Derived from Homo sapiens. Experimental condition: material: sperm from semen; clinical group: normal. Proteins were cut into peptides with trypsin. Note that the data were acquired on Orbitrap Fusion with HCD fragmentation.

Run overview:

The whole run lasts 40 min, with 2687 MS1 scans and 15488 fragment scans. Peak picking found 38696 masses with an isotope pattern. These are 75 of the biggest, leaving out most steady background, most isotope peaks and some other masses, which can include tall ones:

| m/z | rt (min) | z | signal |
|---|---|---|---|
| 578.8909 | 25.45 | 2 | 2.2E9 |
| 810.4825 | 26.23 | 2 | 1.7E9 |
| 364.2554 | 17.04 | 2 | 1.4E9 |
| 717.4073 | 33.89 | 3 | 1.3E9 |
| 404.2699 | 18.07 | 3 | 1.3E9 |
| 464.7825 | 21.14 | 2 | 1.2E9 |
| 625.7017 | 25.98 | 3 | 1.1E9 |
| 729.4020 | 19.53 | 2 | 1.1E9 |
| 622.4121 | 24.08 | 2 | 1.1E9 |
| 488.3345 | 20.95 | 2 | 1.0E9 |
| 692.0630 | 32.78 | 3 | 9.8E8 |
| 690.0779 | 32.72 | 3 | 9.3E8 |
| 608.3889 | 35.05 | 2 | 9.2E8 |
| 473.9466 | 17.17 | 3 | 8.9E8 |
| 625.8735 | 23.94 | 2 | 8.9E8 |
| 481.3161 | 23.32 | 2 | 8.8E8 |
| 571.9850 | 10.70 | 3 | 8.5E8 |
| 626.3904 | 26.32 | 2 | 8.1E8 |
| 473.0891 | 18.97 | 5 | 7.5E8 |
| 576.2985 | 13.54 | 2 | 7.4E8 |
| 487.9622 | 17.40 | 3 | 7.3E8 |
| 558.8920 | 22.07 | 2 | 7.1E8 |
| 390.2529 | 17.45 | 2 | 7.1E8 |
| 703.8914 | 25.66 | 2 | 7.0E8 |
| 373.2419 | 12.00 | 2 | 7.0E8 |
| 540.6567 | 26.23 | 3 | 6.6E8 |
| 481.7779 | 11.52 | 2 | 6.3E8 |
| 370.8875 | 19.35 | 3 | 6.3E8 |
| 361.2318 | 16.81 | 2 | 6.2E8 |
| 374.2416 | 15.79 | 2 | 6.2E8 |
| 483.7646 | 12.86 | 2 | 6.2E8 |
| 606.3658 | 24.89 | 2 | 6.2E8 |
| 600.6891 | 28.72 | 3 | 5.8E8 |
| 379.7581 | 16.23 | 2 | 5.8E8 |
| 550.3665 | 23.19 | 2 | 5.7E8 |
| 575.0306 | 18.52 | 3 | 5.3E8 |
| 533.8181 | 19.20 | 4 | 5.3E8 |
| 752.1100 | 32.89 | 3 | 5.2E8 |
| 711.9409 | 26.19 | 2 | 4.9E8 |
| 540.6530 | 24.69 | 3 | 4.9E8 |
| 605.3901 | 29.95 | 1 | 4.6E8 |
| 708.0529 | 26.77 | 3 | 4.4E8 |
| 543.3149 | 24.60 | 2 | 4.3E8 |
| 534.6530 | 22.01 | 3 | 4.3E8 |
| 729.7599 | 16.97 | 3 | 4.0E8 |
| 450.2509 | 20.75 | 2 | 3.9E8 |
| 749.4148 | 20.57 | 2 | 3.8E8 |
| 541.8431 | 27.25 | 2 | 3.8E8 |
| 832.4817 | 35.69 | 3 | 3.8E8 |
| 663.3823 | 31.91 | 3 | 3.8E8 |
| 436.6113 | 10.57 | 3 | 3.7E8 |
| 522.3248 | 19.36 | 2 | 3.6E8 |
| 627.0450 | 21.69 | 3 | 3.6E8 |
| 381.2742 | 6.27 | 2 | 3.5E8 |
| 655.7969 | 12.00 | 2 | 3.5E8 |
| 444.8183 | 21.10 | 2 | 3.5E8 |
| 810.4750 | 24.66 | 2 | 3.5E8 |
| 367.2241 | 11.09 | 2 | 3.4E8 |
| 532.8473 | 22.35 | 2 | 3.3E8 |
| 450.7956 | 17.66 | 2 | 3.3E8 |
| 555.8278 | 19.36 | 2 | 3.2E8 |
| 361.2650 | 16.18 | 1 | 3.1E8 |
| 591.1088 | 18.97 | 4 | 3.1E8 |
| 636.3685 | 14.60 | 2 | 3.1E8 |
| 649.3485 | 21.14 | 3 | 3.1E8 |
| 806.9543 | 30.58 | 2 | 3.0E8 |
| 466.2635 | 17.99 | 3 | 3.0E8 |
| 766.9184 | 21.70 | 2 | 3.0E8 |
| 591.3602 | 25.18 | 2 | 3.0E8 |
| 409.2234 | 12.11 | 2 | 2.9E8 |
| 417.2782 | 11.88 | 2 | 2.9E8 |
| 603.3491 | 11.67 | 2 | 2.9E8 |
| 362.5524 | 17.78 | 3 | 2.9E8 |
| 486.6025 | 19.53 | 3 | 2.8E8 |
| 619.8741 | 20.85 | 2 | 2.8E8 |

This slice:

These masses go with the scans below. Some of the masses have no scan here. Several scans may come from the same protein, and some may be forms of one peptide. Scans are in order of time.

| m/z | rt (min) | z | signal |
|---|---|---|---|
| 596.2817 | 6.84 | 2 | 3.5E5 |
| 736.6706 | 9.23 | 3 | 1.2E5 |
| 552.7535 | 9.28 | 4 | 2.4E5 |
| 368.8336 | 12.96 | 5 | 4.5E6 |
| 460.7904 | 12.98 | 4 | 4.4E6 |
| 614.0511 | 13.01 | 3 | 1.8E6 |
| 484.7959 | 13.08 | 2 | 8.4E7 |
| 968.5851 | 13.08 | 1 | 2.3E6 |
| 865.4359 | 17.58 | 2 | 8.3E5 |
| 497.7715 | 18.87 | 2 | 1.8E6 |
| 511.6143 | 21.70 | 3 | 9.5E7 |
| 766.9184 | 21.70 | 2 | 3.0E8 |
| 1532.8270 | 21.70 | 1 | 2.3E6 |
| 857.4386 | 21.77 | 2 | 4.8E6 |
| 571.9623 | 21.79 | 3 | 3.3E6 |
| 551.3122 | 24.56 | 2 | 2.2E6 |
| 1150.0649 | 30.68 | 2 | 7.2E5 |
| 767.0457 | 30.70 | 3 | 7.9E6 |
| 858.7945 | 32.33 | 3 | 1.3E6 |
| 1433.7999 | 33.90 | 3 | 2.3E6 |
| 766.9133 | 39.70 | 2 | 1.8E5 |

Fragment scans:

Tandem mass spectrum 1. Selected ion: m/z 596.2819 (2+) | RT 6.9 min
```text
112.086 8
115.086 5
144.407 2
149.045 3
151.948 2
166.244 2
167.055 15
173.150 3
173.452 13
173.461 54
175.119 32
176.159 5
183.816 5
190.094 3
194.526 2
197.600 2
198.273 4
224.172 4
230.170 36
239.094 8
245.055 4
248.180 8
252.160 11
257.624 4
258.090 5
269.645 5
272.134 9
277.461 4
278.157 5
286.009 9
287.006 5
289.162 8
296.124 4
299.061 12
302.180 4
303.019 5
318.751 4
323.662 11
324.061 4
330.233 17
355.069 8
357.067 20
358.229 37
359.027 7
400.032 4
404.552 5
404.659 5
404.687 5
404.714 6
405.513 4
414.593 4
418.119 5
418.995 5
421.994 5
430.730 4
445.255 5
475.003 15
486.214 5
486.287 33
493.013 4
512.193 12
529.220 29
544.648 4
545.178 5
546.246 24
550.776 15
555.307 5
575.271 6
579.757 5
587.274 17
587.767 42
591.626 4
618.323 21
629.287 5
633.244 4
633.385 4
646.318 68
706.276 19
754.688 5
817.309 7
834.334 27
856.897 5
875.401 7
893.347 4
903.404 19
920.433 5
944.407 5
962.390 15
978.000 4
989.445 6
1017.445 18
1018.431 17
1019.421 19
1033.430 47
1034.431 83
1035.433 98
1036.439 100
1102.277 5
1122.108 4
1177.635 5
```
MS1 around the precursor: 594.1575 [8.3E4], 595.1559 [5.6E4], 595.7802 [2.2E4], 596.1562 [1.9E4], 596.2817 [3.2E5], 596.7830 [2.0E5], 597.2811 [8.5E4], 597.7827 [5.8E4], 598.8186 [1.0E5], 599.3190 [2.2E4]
Proposed sequence: [+229.1629]-QQC[+57.0215]PC[+57.0215]NR - 90%
Source protein: Protein MENT (MENT, Q9BUN1)
Peak assignments: 112.086 imm. R-NH3; 175.119 y1; 230.170 intact tag; 272.134 y2-NH3; 289.162 y2; 330.233 a1; 358.229 b1; 418.119 internal-C[+57.0215]PC[+57.0215]; 486.287 b2; 529.220 y4-NH3; 546.246 y4; 587.274 precursor-H2O(2+); 587.767 precursor-NH3(2+); 618.323 a3; 629.287 b3-NH3; 646.318 b3; 706.276 y5; 817.309 y6-NH3; 834.334 y6; 875.401 a5; 903.404 b5; 989.445 a6; 1017.445 b6

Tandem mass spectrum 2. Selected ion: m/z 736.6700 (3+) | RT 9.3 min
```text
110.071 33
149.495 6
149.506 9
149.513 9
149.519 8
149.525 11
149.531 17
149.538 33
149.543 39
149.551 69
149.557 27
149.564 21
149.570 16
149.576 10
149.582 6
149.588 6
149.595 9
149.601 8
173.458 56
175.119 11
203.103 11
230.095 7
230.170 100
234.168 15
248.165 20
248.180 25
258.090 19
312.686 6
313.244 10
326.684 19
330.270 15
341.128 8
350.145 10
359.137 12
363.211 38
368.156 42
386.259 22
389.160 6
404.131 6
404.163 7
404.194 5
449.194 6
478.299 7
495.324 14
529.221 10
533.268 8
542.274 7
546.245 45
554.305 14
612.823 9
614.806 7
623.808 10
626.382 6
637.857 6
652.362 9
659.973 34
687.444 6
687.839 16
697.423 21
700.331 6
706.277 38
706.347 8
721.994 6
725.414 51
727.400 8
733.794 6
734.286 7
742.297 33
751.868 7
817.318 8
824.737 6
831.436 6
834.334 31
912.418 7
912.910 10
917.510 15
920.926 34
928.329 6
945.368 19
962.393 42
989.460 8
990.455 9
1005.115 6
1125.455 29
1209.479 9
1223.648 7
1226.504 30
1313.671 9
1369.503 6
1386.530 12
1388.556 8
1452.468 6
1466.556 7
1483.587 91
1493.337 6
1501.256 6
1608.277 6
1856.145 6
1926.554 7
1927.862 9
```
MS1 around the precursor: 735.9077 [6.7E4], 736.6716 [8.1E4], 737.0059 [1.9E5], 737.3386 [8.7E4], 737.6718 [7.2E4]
Compared with scan 1, the neutral mass is about 1016.44 Da heavier. The peaks in common include scan 1's y1, y4, y5 and y6.
Proposed sequence: TEHK[+229.1629]PC[+57.0215]TYQQC[+57.0215]PC[+57.0215]NR - 99%
Source protein: Protein MENT (MENT, Q9BUN1)
Peak assignments: 110.071 imm. H; 175.119 y1; 203.103 a2; 230.095 internal-PC[+57.0215]-CO; 230.170 intact tag; 258.090 internal-PC[+57.0215]; 341.128 internal-PC[+57.0215]T-H2O; 350.145 b3-H2O; 359.137 internal-PC[+57.0215]T; 363.211 b4(2+); 368.156 b3; 449.194 y3; 495.324 internal-HK[+229.1629]; 529.221 y4-NH3; 533.268 b7-H2O(2+); 542.274 b7(2+); 546.245 y4; 614.806 b8-H2O(2+); 623.808 b8(2+); 659.973 y13(3+); 687.839 b9(2+); 697.423 a4; 706.277 y5; 725.414 b4; 742.297 y11(2+); 751.868 b10(2+); 834.334 y6; 912.418 y12-NH3(2+); 920.926 y12(2+); 945.368 y7-NH3; 962.393 y7; 989.460 y13(2+); 1125.455 y8; 1209.479 y9-NH3; 1226.504 y9; 1369.503 y10-NH3; 1386.530 y10; 1466.556 y11-NH3; 1483.587 y11

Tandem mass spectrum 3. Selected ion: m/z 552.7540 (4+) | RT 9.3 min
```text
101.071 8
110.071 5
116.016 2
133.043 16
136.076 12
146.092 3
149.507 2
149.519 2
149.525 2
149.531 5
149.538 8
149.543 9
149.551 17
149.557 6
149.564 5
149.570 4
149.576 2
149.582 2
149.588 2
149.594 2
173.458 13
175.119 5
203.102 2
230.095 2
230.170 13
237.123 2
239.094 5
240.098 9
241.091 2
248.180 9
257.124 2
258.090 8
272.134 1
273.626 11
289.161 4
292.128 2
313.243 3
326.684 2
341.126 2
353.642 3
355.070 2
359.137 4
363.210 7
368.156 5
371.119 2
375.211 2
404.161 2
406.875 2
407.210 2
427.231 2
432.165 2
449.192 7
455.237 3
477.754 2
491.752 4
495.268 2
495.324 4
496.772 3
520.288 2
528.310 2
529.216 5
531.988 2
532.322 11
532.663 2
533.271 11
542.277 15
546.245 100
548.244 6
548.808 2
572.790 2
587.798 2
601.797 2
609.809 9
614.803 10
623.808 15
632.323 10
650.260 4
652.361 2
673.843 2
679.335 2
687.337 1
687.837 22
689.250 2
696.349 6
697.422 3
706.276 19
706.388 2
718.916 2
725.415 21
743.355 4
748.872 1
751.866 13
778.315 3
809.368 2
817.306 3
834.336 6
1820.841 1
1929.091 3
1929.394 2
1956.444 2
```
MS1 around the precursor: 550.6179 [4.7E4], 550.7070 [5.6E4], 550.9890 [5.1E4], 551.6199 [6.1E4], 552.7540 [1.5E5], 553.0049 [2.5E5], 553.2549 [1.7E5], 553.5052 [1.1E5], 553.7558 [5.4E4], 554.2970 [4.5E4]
The same neutral mass as scan 2, at another charge and at about the same time. Shared peaks include scan 2's b8(2+), b9(2+), b10(2+), y1, y3, y4, y5 and y6.
Proposed sequence: TEHK[+229.1629]PC[+57.0215]TYQQC[+57.0215]PC[+57.0215]NR - 99%
Source protein: Protein MENT (MENT, Q9BUN1)
Peak assignments: 101.071 imm. Q; 110.071 imm. H; 133.043 imm. C(cam); 136.076 imm. Y; 175.119 y1; 203.102 a2; 230.095 internal-PC[+57.0215]-CO; 230.170 intact tag; 257.124 internal-QQ; 258.090 internal-PC[+57.0215]; 272.134 y2-NH3; 273.626 y4(2+); 289.161 y2; 292.128 internal-YQ; 341.126 internal-PC[+57.0215]T-H2O; 353.642 y5(2+); 359.137 internal-PC[+57.0215]T; 363.210 b4(2+); 368.156 b3; 432.165 y3-NH3; 449.192 y3; 491.752 b6(2+); 495.324 internal-HK[+229.1629]; 529.216 y4-NH3; 533.271 b7-H2O(2+); 542.277 b7(2+); 546.245 y4; 614.803 b8-H2O(2+); 623.808 b8(2+); 650.260 internal-PC[+57.0215]TYQ; 687.837 b9(2+); 689.250 y5-NH3; 697.422 a4; 706.276 y5; 725.415 b4; 743.355 b10-NH3(2+); 751.866 b10(2+); 778.315 internal-PC[+57.0215]TYQQ; 817.306 y6-NH3; 834.336 y6

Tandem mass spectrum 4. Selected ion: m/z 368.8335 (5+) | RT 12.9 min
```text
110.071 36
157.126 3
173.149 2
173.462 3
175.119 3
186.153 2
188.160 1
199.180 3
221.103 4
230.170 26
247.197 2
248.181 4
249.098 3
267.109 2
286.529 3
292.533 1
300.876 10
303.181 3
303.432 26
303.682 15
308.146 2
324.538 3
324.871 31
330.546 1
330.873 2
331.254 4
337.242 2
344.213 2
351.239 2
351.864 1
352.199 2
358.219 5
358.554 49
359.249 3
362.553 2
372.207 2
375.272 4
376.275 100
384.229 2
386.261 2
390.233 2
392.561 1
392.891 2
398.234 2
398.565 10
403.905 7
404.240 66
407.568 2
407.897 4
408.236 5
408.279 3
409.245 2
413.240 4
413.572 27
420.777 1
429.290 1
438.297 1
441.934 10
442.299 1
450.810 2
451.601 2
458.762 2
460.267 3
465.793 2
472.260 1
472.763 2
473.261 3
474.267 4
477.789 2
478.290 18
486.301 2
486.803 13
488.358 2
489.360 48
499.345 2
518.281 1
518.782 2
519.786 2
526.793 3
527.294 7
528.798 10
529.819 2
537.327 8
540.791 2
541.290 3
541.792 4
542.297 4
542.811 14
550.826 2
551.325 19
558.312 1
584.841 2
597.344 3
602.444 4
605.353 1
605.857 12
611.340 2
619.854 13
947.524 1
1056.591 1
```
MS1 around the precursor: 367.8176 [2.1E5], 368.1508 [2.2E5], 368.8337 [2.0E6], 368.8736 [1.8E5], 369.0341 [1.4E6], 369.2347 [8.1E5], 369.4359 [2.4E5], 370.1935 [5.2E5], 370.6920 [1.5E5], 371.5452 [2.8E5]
Proposed sequence: [+229.1629]-NK[+229.1629]RDEHLLK[+229.1629] - 99%
Source protein: Importin subunit alpha-3 (KPNA4, O00629) (or a close relative)
Peak assignments: 110.071 imm. H; 230.170 intact tag; 249.098 internal-EH-H2O; 267.109 internal-EH; 286.529 b3(3+); 324.871 b4(3+); 344.213 b1; 351.239 b2(2+); 359.249 y1-NH3; 376.275 y1; 413.572 b6(3+); 420.777 b3-NH3(2+); 429.290 b3(2+); 478.290 b4-NH3(2+); 486.803 b4(2+); 489.360 y2; 542.811 b5-NH3(2+); 551.325 b5(2+); 602.444 y3; 611.340 b6-NH3(2+); 619.854 b6(2+)

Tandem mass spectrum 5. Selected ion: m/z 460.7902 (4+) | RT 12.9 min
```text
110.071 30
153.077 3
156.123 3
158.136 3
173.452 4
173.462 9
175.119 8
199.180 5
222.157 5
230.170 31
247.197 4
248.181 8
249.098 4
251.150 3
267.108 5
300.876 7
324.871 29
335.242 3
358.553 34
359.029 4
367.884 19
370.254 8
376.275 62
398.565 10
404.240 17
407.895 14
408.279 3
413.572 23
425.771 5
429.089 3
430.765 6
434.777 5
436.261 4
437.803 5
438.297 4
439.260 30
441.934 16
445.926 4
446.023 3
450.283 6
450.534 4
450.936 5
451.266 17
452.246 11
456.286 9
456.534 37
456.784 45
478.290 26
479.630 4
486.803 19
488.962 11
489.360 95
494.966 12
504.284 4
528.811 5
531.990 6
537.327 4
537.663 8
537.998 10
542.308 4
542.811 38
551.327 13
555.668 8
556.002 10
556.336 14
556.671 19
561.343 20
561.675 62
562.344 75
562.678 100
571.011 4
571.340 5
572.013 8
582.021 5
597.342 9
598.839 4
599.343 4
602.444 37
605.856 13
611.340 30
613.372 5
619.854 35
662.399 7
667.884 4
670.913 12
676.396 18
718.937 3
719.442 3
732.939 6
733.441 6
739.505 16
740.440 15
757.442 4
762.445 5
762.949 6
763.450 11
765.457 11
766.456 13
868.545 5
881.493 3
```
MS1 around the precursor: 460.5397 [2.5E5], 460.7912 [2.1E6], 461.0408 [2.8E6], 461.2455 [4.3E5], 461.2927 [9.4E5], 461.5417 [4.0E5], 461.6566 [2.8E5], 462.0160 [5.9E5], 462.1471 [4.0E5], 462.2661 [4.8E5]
The same neutral mass as scan 4, in a different charge state and at about the same time. The peaks in common include scan 4's b4(2+), b4(3+), b5(2+), b6(2+), b6(3+), y1, y2 and y3.
Proposed sequence: [+229.1629]-NK[+229.1629]RDEHLLK[+229.1629] - 98%
Source protein: Importin subunit alpha-3 (KPNA4, O00629) (or a close relative)
Peak assignments: 110.071 imm. H; 230.170 intact tag; 249.098 internal-EH-H2O; 251.150 internal-HL; 267.108 internal-EH; 324.871 b4(3+); 367.884 b5(3+); 370.254 y4(2+); 376.275 y1; 413.572 b6(3+); 425.771 y5-H2O(2+); 434.777 y5(2+); 451.266 b7(3+); 456.286 precursor-H2O(4+); 456.534 precursor-NH3(4+); 456.784 precursor-NH3(4+)+i; 478.290 b4-NH3(2+); 486.803 b4(2+); 488.962 b8(3+); 489.360 y2; 542.811 b5-NH3(2+); 551.327 b5(2+); 602.444 y3; 611.340 b6-NH3(2+); 619.854 b6(2+); 667.884 b7-NH3(2+); 676.396 b7(2+); 732.939 b8(2+); 733.441 b8(2+)+i; 739.505 y4; 868.545 y5

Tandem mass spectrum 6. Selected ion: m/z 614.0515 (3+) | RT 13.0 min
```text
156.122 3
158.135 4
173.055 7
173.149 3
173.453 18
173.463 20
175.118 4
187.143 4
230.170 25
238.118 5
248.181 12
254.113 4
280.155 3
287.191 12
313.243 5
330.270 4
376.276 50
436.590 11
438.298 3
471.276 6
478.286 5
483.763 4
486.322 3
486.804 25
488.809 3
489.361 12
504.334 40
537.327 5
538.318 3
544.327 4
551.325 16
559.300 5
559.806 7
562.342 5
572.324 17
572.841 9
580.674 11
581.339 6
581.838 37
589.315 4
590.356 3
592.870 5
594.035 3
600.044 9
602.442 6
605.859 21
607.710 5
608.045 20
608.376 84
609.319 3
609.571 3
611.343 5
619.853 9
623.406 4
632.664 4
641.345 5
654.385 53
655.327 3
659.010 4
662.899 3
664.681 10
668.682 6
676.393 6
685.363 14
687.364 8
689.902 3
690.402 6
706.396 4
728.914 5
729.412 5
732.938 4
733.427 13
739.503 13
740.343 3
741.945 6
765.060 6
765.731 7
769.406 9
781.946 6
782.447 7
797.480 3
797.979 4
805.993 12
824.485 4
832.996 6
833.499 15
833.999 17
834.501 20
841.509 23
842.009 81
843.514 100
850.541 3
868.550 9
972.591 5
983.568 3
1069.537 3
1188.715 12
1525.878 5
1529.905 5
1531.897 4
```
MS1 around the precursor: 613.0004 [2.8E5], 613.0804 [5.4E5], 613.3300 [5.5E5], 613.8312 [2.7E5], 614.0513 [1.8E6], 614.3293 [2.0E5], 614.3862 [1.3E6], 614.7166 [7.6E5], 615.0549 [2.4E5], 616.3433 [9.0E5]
The same neutral mass as scan 5, in a different charge state and at about the same time. The peaks in common include that scan's b6(2+), b7(2+), b8(2+), y1, y2, y3, y4 and y5.
Proposed sequence: [+229.1629]-NK[+229.1629]RDEHLLK[+229.1629] - 99%
Source protein: Importin subunit alpha-3 (KPNA4, O00629) (or a close relative)
Peak assignments: 230.170 intact tag; 376.276 y1; 478.286 b4-NH3(2+); 486.804 b4(2+); 489.361 y2; 551.325 b5(2+); 602.442 y3; 608.045 precursor-H2O(3+); 608.376 precursor-NH3(3+); 611.343 b6-NH3(2+); 619.853 b6(2+); 676.393 b7(2+); 732.938 b8(2+); 739.503 y4; 850.541 y5-H2O; 868.550 y5; 972.591 b4; 983.568 y6

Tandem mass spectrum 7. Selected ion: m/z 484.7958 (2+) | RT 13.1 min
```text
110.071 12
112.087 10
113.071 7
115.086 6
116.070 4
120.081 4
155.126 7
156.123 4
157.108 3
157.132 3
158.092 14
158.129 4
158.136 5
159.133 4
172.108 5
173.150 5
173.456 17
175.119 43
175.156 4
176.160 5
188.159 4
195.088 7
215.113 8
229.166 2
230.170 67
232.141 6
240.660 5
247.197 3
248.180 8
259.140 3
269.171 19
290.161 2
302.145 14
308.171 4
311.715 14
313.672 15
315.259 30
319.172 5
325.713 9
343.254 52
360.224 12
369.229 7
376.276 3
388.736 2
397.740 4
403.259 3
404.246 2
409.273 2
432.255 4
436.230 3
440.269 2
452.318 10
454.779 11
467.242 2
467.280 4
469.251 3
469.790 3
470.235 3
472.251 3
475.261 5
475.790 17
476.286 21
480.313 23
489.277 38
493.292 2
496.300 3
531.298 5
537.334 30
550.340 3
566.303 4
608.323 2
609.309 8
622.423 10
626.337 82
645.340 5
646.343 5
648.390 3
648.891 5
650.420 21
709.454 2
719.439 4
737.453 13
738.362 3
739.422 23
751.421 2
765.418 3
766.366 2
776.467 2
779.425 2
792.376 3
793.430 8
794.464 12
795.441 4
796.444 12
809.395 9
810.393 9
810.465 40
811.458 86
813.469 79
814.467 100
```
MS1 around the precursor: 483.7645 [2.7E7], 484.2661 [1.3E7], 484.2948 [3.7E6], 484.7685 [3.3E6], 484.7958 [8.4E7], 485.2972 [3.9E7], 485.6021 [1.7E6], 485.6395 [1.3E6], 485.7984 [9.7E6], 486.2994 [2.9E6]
Proposed sequence: [+229.1629]-LHGLSGR - 99%
Source protein: Protein MENT (MENT, Q9BUN1)
Peak assignments: 110.071 imm. H; 112.087 imm. R-NH3; 157.108 y1-H2O; 158.092 y1-NH3; 175.119 y1; 195.088 internal-HG; 215.113 y2-NH3; 230.170 intact tag; 232.141 y2; 302.145 y3-NH3; 308.171 internal-HGL; 313.672 y6(2+); 315.259 a1; 319.172 y3; 325.713 b4(2+); 343.254 b1; 360.224 b5-H2O(2+); 369.229 b5(2+); 388.736 b6-H2O(2+); 397.740 b6(2+); 432.255 y4; 452.318 a2; 472.251 y5-NH3; 475.790 precursor-H2O(2+); 476.286 precursor-NH3(2+); 480.313 b2; 489.277 y5; 537.334 b3; 608.323 y6-H2O; 609.309 y6-NH3; 622.423 a4; 626.337 y6; 650.420 b4; 709.454 a5; 719.439 b5-H2O; 737.453 b5; 776.467 b6-H2O; 794.464 b6

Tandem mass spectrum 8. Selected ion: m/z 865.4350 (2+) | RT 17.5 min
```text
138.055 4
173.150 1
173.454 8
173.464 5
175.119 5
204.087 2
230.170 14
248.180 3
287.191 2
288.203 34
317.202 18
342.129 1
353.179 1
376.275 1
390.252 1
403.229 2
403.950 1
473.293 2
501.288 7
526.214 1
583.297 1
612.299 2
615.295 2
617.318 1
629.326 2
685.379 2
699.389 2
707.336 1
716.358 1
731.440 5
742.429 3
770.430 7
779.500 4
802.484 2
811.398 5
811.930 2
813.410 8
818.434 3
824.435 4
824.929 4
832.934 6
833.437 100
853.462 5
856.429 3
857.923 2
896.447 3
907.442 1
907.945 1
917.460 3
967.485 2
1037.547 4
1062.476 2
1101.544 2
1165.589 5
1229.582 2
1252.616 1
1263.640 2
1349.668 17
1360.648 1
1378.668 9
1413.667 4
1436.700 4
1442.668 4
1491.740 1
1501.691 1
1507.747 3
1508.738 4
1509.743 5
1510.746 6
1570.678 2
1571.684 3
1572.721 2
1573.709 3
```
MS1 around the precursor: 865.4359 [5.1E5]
Proposed sequence: [+229.1629]-SPSPTAM[+15.9949]PSPEDLR - 99%
Source protein: Protein MENT (MENT, Q9BUN1)
Peak assignments: 175.119 y1; 230.170 intact tag; 288.203 y2; 317.202 b1; 342.129 internal-PED; 403.229 y3; 473.293 a3; 501.288 b3; 526.214 internal-PSPED; 583.297 y11-CH4SO(2+); 612.299 y5-NH3; 615.295 y11(2+); 629.326 y5; 699.389 b5; 707.336 y13(2+); 716.358 y6; 742.429 a6; 770.430 b6; 813.410 y7; 833.437 precursor-CH4SO(2+); 853.462 b7-CH4SO; 856.429 precursor-H2O(2+); 896.447 y8-CH4SO; 917.460 b7; 967.485 y9-CH4SO; 1037.547 b9-CH4SO; 1101.544 b9; 1165.589 y11-CH4SO; 1229.582 y11; 1252.616 y12-CH4SO; 1263.640 b11-CH4SO; 1349.668 y13-CH4SO; 1378.668 b12-CH4SO; 1413.667 y13; 1442.668 b12

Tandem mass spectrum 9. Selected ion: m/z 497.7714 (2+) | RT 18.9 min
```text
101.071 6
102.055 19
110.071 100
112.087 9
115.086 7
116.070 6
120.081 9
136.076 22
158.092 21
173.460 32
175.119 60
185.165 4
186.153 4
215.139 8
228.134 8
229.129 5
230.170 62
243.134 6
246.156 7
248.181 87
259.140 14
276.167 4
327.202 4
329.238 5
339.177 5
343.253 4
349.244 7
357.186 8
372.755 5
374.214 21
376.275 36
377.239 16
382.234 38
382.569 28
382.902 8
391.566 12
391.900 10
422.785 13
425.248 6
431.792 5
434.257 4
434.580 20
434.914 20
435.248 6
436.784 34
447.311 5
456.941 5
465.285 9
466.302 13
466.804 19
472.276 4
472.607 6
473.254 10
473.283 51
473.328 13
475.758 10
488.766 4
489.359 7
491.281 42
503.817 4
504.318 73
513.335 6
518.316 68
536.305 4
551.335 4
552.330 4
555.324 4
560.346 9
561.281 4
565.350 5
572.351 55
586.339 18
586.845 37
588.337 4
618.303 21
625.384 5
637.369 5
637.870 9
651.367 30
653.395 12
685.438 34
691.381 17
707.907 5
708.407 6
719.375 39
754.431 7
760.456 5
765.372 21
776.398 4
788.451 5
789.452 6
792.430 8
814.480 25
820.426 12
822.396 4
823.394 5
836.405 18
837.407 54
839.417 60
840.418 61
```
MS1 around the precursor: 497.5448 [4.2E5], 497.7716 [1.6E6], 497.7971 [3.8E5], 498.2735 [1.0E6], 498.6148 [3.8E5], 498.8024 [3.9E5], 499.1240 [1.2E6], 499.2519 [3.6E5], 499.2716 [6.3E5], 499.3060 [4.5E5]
Proposed sequence: [+229.1629]-FGGPMTR - 90%
Source protein: Protein MENT (MENT, Q9BUN1)
Peak assignments: 112.087 imm. R-NH3; 120.081 imm. F; 158.092 y1-NH3; 175.119 y1; 230.170 intact tag; 259.140 y2-NH3; 276.167 y2; 349.244 a1; 377.239 b1; 434.257 b2; 488.766 precursor-H2O(2+); 491.281 b3; 561.281 y5; 588.337 b4; 618.303 y6; 691.381 a5; 719.375 b5; 792.430 a6; 820.426 b6

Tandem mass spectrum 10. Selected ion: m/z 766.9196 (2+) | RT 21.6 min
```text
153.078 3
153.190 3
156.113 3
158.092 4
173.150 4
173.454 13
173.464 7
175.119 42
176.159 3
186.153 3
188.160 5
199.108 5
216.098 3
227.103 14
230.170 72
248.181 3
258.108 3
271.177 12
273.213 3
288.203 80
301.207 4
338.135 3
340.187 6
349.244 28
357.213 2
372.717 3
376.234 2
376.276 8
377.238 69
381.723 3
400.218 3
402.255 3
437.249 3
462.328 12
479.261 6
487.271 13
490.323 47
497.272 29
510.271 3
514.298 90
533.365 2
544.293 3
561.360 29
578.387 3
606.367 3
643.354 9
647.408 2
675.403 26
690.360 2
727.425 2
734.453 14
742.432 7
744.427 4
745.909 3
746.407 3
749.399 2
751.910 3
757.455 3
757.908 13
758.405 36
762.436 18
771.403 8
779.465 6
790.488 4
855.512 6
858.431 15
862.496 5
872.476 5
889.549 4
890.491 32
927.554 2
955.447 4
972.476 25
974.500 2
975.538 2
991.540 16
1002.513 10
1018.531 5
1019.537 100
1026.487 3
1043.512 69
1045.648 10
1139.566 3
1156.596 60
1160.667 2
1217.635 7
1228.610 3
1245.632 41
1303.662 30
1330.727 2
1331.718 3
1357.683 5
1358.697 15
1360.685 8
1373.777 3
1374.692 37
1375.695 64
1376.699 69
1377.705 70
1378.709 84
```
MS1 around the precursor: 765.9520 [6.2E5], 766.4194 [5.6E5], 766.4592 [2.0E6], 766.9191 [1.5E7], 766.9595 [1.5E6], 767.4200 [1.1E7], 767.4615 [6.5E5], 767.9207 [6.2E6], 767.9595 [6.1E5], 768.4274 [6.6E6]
Proposed sequence: [+229.1629]-FIANSQEPEIR - 99%
Source protein: Protein MENT (MENT, Q9BUN1)
Peak assignments: 158.092 y1-NH3; 175.119 y1; 199.108 internal-EP-CO; 216.098 internal-SQ; 227.103 internal-EP; 230.170 intact tag; 258.108 internal-QE; 271.177 y2-NH3; 288.203 y2; 340.187 internal-PEI; 349.244 a1; 377.238 b1; 400.218 y3-NH3; 462.328 a2; 490.323 b2; 497.272 y4-NH3; 514.298 y4; 533.365 a3; 561.360 b3; 647.408 a4; 675.403 b4; 744.427 b5-H2O; 757.908 precursor-H2O(2+); 758.405 precursor-NH3(2+); 762.436 b5; 771.403 y6; 858.431 y7; 862.496 a6; 872.476 b6-H2O; 890.491 b6; 955.447 y8-NH3; 972.476 y8; 991.540 a7; 1002.513 b7-NH3; 1019.537 b7; 1026.487 y9-NH3; 1043.512 y9; 1139.566 y10-NH3; 1156.596 y10; 1217.635 a9; 1228.610 b9-NH3; 1245.632 b9

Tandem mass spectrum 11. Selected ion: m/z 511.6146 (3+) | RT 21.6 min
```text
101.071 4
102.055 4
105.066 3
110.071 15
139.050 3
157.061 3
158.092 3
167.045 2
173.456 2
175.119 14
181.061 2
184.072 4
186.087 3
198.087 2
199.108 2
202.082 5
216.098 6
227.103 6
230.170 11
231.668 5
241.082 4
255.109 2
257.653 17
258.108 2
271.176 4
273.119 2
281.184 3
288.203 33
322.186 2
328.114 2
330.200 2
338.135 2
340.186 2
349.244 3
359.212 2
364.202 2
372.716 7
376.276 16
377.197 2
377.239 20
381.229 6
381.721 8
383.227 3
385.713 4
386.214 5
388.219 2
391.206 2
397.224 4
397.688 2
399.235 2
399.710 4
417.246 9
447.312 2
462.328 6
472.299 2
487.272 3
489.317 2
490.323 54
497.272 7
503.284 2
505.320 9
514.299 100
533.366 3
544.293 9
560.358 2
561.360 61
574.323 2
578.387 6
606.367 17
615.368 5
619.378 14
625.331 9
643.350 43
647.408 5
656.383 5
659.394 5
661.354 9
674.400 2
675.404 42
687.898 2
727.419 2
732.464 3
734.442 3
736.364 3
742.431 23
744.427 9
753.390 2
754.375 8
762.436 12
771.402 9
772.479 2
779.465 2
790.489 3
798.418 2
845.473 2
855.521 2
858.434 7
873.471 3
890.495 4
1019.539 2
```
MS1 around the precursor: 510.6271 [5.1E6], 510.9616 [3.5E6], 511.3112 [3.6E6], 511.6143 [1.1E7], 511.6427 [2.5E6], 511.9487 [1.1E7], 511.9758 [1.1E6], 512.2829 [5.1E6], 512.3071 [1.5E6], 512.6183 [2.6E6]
The same neutral mass as scan 10, at another charge and at about the same time. The peaks in common include that scan's b5, b6, b7, y1, y2, y4, y6 and y7.
Proposed sequence: [+229.1629]-FIANSQEPEIR - 99%
Source protein: Protein MENT (MENT, Q9BUN1)
Peak assignments: 101.071 imm. Q; 102.055 imm. E; 158.092 y1-NH3; 175.119 y1; 184.072 internal-NS-H2O; 186.087 internal-AN; 198.087 internal-SQ-H2O; 199.108 internal-EP-CO; 202.082 internal-NS; 216.098 internal-SQ; 227.103 internal-EP; 230.170 intact tag; 255.109 internal-ANS-H2O; 257.653 y4(2+); 258.108 internal-QE; 271.176 y2-NH3; 273.119 internal-ANS; 288.203 y2; 340.186 internal-PEI; 349.244 a1; 377.197 y6-H2O(2+); 377.239 b1; 399.235 y3-H2O; 417.246 y3; 462.328 a2; 490.323 b2; 497.272 y4-NH3; 514.299 y4; 533.366 a3; 561.360 b3; 625.331 y5-H2O; 647.408 a4; 675.404 b4; 734.442 a5; 744.427 b5-H2O; 753.390 y6-H2O; 754.375 y6-NH3; 762.436 b5; 771.402 y6; 858.434 y7; 873.471 b6-NH3; 890.495 b6; 1019.539 b7

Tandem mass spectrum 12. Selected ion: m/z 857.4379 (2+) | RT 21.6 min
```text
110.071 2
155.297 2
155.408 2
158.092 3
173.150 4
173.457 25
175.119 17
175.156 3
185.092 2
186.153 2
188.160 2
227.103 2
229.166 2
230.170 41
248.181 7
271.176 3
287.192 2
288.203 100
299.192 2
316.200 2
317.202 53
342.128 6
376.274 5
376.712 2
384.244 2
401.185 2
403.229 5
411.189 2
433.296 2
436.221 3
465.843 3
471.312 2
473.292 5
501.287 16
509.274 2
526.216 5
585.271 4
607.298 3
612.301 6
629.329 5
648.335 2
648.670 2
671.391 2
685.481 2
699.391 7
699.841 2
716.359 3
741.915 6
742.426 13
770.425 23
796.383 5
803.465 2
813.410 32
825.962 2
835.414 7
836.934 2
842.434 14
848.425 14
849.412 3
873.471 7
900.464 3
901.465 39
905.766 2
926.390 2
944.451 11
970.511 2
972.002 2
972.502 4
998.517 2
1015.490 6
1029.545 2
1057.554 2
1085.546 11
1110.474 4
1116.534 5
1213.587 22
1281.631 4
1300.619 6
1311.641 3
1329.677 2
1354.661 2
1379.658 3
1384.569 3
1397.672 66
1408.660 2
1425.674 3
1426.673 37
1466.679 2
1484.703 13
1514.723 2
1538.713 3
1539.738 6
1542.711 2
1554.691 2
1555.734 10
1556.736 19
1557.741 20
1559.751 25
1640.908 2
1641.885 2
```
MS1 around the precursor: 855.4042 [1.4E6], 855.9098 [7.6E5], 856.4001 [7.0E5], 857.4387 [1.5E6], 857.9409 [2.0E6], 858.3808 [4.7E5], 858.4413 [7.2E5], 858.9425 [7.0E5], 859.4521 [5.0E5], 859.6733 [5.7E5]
Against scan 8, this peptide measures about 15.99 Da lighter. The peaks in common include scan 8's b5, b6, y1, y2, y3, y5, y6 and y7. Moved by the same mass, divided by the ion's charge: scan 8's b7 to 901.465, b9 to 1085.546, b12 to 1426.673, y11 to 1213.587, y11(2+) to 607.298.
Proposed sequence: [+229.1629]-SPSPTAMPSPEDLR - 99%
Source protein: Protein MENT (MENT, Q9BUN1)
Peak assignments: 158.092 y1-NH3; 175.119 y1; 185.092 internal-PS; 227.103 internal-PE; 230.170 intact tag; 271.176 y2-NH3; 288.203 y2; 317.202 b1; 342.128 internal-PED; 401.185 internal-PTAM; 403.229 y3; 411.189 internal-PSPE; 473.292 a3; 501.287 b3; 526.216 internal-PSPED; 585.271 internal-PSPTAM; 607.298 y11(2+); 612.301 y5-NH3; 629.329 y5; 671.391 a5; 699.391 b5; 716.359 y6; 742.426 a6; 770.425 b6; 796.383 y7-NH3; 813.410 y7; 848.425 precursor-H2O(2+); 873.471 a7; 901.465 b7; 944.451 y8; 998.517 b8; 1015.490 y9; 1057.554 a9; 1085.546 b9; 1116.534 y10; 1213.587 y11; 1300.619 y12; 1311.641 b11; 1379.658 y13-H2O; 1397.672 y13; 1408.660 b12-H2O; 1426.673 b12

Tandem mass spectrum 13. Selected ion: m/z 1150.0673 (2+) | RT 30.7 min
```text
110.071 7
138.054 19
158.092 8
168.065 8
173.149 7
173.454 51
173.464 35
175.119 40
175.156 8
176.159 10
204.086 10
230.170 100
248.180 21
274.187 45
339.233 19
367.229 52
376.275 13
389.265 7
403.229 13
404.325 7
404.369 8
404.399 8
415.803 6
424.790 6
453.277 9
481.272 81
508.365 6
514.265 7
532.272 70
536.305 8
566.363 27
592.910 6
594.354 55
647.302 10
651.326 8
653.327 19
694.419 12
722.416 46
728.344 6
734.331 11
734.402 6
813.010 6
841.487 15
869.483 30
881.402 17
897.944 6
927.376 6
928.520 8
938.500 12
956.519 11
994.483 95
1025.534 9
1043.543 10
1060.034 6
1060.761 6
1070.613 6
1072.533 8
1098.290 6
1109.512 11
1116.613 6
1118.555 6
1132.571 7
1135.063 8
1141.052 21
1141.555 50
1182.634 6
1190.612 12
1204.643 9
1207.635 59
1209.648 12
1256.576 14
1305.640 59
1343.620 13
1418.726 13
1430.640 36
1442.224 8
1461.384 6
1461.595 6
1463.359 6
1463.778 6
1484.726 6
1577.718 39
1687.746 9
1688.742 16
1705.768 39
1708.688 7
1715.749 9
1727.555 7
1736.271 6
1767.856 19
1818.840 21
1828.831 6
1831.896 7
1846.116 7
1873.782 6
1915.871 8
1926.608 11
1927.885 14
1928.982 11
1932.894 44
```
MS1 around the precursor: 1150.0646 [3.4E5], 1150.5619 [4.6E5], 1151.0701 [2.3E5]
Proposed sequence: [+229.1629]-HNIQFSSFDIFSDEEVR - 99%
Source protein: Glutaredoxin-3 (GLRX3, O76003)
Peak assignments: 110.071 imm. H; 158.092 y1-NH3; 175.119 y1; 230.170 intact tag; 274.187 y2; 339.233 a1; 367.229 b1; 403.229 y3; 453.277 a2; 481.272 b2; 514.265 y4-H2O; 532.272 y4; 566.363 a3; 594.354 b3; 647.302 y5; 653.327 b9(2+); 694.419 a4; 722.416 b4; 734.331 y6; 841.487 a5; 869.483 b5; 881.402 y7; 928.520 a6; 938.500 b6-H2O; 956.519 b6; 994.483 y8; 1025.534 b7-H2O; 1043.543 b7; 1109.512 y9; 1141.052 precursor-H2O(2+); 1141.555 precursor-NH3(2+); 1190.612 b8; 1256.576 y10; 1305.640 b9; 1343.620 y11; 1418.726 b10; 1430.640 y12; 1577.718 y13; 1687.746 y14-H2O; 1688.742 y14-NH3; 1705.768 y14; 1767.856 b13; 1818.840 y15; 1915.871 y16-NH3; 1932.894 y16

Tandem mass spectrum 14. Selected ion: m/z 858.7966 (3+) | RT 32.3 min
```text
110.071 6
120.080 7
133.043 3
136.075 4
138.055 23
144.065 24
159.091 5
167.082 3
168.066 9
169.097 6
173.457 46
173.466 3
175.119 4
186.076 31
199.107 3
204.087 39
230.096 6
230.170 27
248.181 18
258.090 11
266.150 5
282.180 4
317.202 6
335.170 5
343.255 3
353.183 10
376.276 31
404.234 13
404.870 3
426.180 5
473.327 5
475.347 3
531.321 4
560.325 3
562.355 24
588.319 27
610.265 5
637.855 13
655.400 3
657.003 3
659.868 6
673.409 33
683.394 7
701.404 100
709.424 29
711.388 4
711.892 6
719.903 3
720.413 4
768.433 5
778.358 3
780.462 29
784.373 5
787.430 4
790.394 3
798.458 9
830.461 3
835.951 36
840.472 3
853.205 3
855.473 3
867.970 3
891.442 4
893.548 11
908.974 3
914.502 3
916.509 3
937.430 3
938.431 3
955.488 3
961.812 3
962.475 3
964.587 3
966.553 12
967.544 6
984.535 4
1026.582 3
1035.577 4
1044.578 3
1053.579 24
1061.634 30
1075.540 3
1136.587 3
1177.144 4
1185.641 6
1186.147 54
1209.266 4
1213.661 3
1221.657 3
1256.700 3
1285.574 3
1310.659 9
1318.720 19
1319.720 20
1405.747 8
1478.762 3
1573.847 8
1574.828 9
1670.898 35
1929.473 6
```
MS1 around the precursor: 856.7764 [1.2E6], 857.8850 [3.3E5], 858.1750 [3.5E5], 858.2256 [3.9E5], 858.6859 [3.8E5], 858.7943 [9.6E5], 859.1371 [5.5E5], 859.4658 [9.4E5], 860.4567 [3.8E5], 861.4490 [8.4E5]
Proposed sequence: [+229.1629]-SSPSLPPASPC[+57.0215]PALAFWK[+229.1629] + O-linked sugar of composition HexNAc1 (+203.079 Da) (site open) - 90%
Source protein: Protein MENT (MENT, Q9BUN1)
Peak assignments: 120.080 imm. F; 133.043 imm. C(cam); 138.055 oxonium HexNAc fragment; 144.065 oxonium HexNAc fragment; 159.091 imm. W; 168.066 oxonium HexNAc-2H2O; 169.097 internal-PA; 186.076 oxonium HexNAc-H2O; 204.087 oxonium HexNAc; 230.096 internal-PC[+57.0215]-CO; 230.170 intact tag; 258.090 internal-PC[+57.0215]; 266.150 internal-PPA; 282.180 internal-PAL; 317.202 b1; 353.183 internal-PPAS; 376.276 y1; 404.234 b2; 426.180 internal-PC[+57.0215]PA; 531.321 y7(2+); 560.325 a4; 562.355 y2; 588.319 b4; 610.265 internal-PPASPC[+57.0215]; 659.868 y9(2+); 673.409 a5; 683.394 b5-H2O; 701.404 b5; 709.424 y3; 780.462 y4; 787.430 y12(2+); 798.458 b6; 835.951 y13(2+); 893.548 y5; 964.587 y6; 966.553 b8; 984.535 y16(2+); 1035.577 b9-H2O; 1053.579 b9; 1061.634 y7; 1186.147 Y0(2+); 1221.657 y8; 1310.659 b11; 1318.720 y9; 1319.720 y9+i; 1405.747 y10; 1478.762 b13; 1573.847 y12; 1670.898 y13

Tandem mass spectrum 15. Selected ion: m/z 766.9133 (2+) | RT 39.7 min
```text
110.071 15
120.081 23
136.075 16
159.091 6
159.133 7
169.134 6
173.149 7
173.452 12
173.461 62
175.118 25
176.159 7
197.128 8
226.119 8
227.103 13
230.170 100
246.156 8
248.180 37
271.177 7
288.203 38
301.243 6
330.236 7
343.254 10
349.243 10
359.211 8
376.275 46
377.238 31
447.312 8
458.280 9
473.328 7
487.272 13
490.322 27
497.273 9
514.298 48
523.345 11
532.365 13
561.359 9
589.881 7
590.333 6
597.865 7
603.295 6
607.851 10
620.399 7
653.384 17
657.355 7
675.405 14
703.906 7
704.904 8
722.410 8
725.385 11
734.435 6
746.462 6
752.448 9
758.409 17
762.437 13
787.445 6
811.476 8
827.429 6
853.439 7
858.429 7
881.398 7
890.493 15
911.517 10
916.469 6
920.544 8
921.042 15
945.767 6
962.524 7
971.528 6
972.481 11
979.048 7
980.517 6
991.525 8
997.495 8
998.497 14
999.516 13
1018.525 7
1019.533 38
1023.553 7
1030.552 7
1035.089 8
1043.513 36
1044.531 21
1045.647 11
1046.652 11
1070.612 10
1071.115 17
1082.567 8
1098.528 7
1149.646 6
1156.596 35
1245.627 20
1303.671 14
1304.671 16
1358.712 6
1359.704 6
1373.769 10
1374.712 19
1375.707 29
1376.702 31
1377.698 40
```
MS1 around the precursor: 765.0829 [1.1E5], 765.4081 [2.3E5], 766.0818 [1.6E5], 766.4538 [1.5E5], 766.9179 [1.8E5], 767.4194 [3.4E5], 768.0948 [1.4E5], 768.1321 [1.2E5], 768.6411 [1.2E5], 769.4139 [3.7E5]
The same neutral mass as scan 11, at another charge, but 18 min later. The peaks in common include that scan's b4, b5, b6, b7, y1, y2, y4 and y7.
Proposed sequence: [+229.1629]-FIANSQEPEIR - 90%
Source protein: Protein MENT (MENT, Q9BUN1)
Peak assignments: 120.081 imm. F; 175.118 y1; 230.170 intact tag; 271.177 y2-NH3; 288.203 y2; 349.243 a1; 377.238 b1; 490.322 b2; 497.273 y4-NH3; 514.298 y4; 561.359 b3; 675.405 b4; 734.435 a5; 758.409 precursor-NH3(2+); 762.437 b5; 858.429 y7; 890.493 b6; 972.481 y8; 1019.533 b7; 1043.513 y9; 1156.596 y10; 1245.627 b9; 1358.712 b10; 1359.704 b10+i

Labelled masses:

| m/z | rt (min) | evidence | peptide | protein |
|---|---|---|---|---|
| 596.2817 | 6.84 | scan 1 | [+229.1629]-QQC[+57.0215]PC[+57.0215]NR | MENT |
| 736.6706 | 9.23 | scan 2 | TEHK[+229.1629]PC[+57.0215]TYQQC[+57.0215]PC[+57.0215]NR | MENT |
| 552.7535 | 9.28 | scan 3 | TEHK[+229.1629]PC[+57.0215]TYQQC[+57.0215]PC[+57.0215]NR | MENT |
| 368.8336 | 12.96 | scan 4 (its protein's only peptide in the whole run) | [+229.1629]-NK[+229.1629]RDEHLLK[+229.1629] | KPNA4 (or a close relative) (rests on one peptide) |
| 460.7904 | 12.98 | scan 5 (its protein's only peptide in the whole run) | [+229.1629]-NK[+229.1629]RDEHLLK[+229.1629] | KPNA4 (or a close relative) (rests on one peptide) |
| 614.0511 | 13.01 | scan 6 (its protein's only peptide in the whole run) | [+229.1629]-NK[+229.1629]RDEHLLK[+229.1629] | KPNA4 (or a close relative) (rests on one peptide) |
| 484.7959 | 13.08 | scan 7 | [+229.1629]-LHGLSGR | MENT |
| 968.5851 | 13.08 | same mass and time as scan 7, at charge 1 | [+229.1629]-LHGLSGR | MENT |
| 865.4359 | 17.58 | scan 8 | [+229.1629]-SPSPTAM[+15.9949]PSPEDLR | MENT |
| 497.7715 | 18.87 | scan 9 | [+229.1629]-FGGPMTR | MENT |
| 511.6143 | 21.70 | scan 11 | [+229.1629]-FIANSQEPEIR | MENT |
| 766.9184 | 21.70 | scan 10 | [+229.1629]-FIANSQEPEIR | MENT |
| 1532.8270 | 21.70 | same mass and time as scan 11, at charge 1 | [+229.1629]-FIANSQEPEIR | MENT |
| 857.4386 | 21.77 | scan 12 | [+229.1629]-SPSPTAMPSPEDLR | MENT |
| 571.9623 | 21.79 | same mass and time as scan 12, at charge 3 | [+229.1629]-SPSPTAMPSPEDLR | MENT |
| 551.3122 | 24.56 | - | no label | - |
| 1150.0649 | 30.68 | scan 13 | [+229.1629]-HNIQFSSFDIFSDEEVR | GLRX3 |
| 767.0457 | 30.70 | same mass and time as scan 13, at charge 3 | [+229.1629]-HNIQFSSFDIFSDEEVR | GLRX3 |
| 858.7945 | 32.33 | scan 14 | [+229.1629]-SSPSLPPASPC[+57.0215]PALAFWK[+229.1629] with O-linked sugar of composition HexNAc1 (+203.079 Da) (unlocalised) | MENT |
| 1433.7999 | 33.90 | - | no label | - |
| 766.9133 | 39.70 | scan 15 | [+229.1629]-FIANSQEPEIR | MENT |

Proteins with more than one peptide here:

- Scans 1, 2, 3, 7, 8, 9, 10, 11, 12, 14 and 15: 7 peptides of Protein MENT (MENT, Q9BUN1). These scans cover residues 40-46, 139-149, 187-200, 226-232, 243-257 and 296-313 of its 341 residues.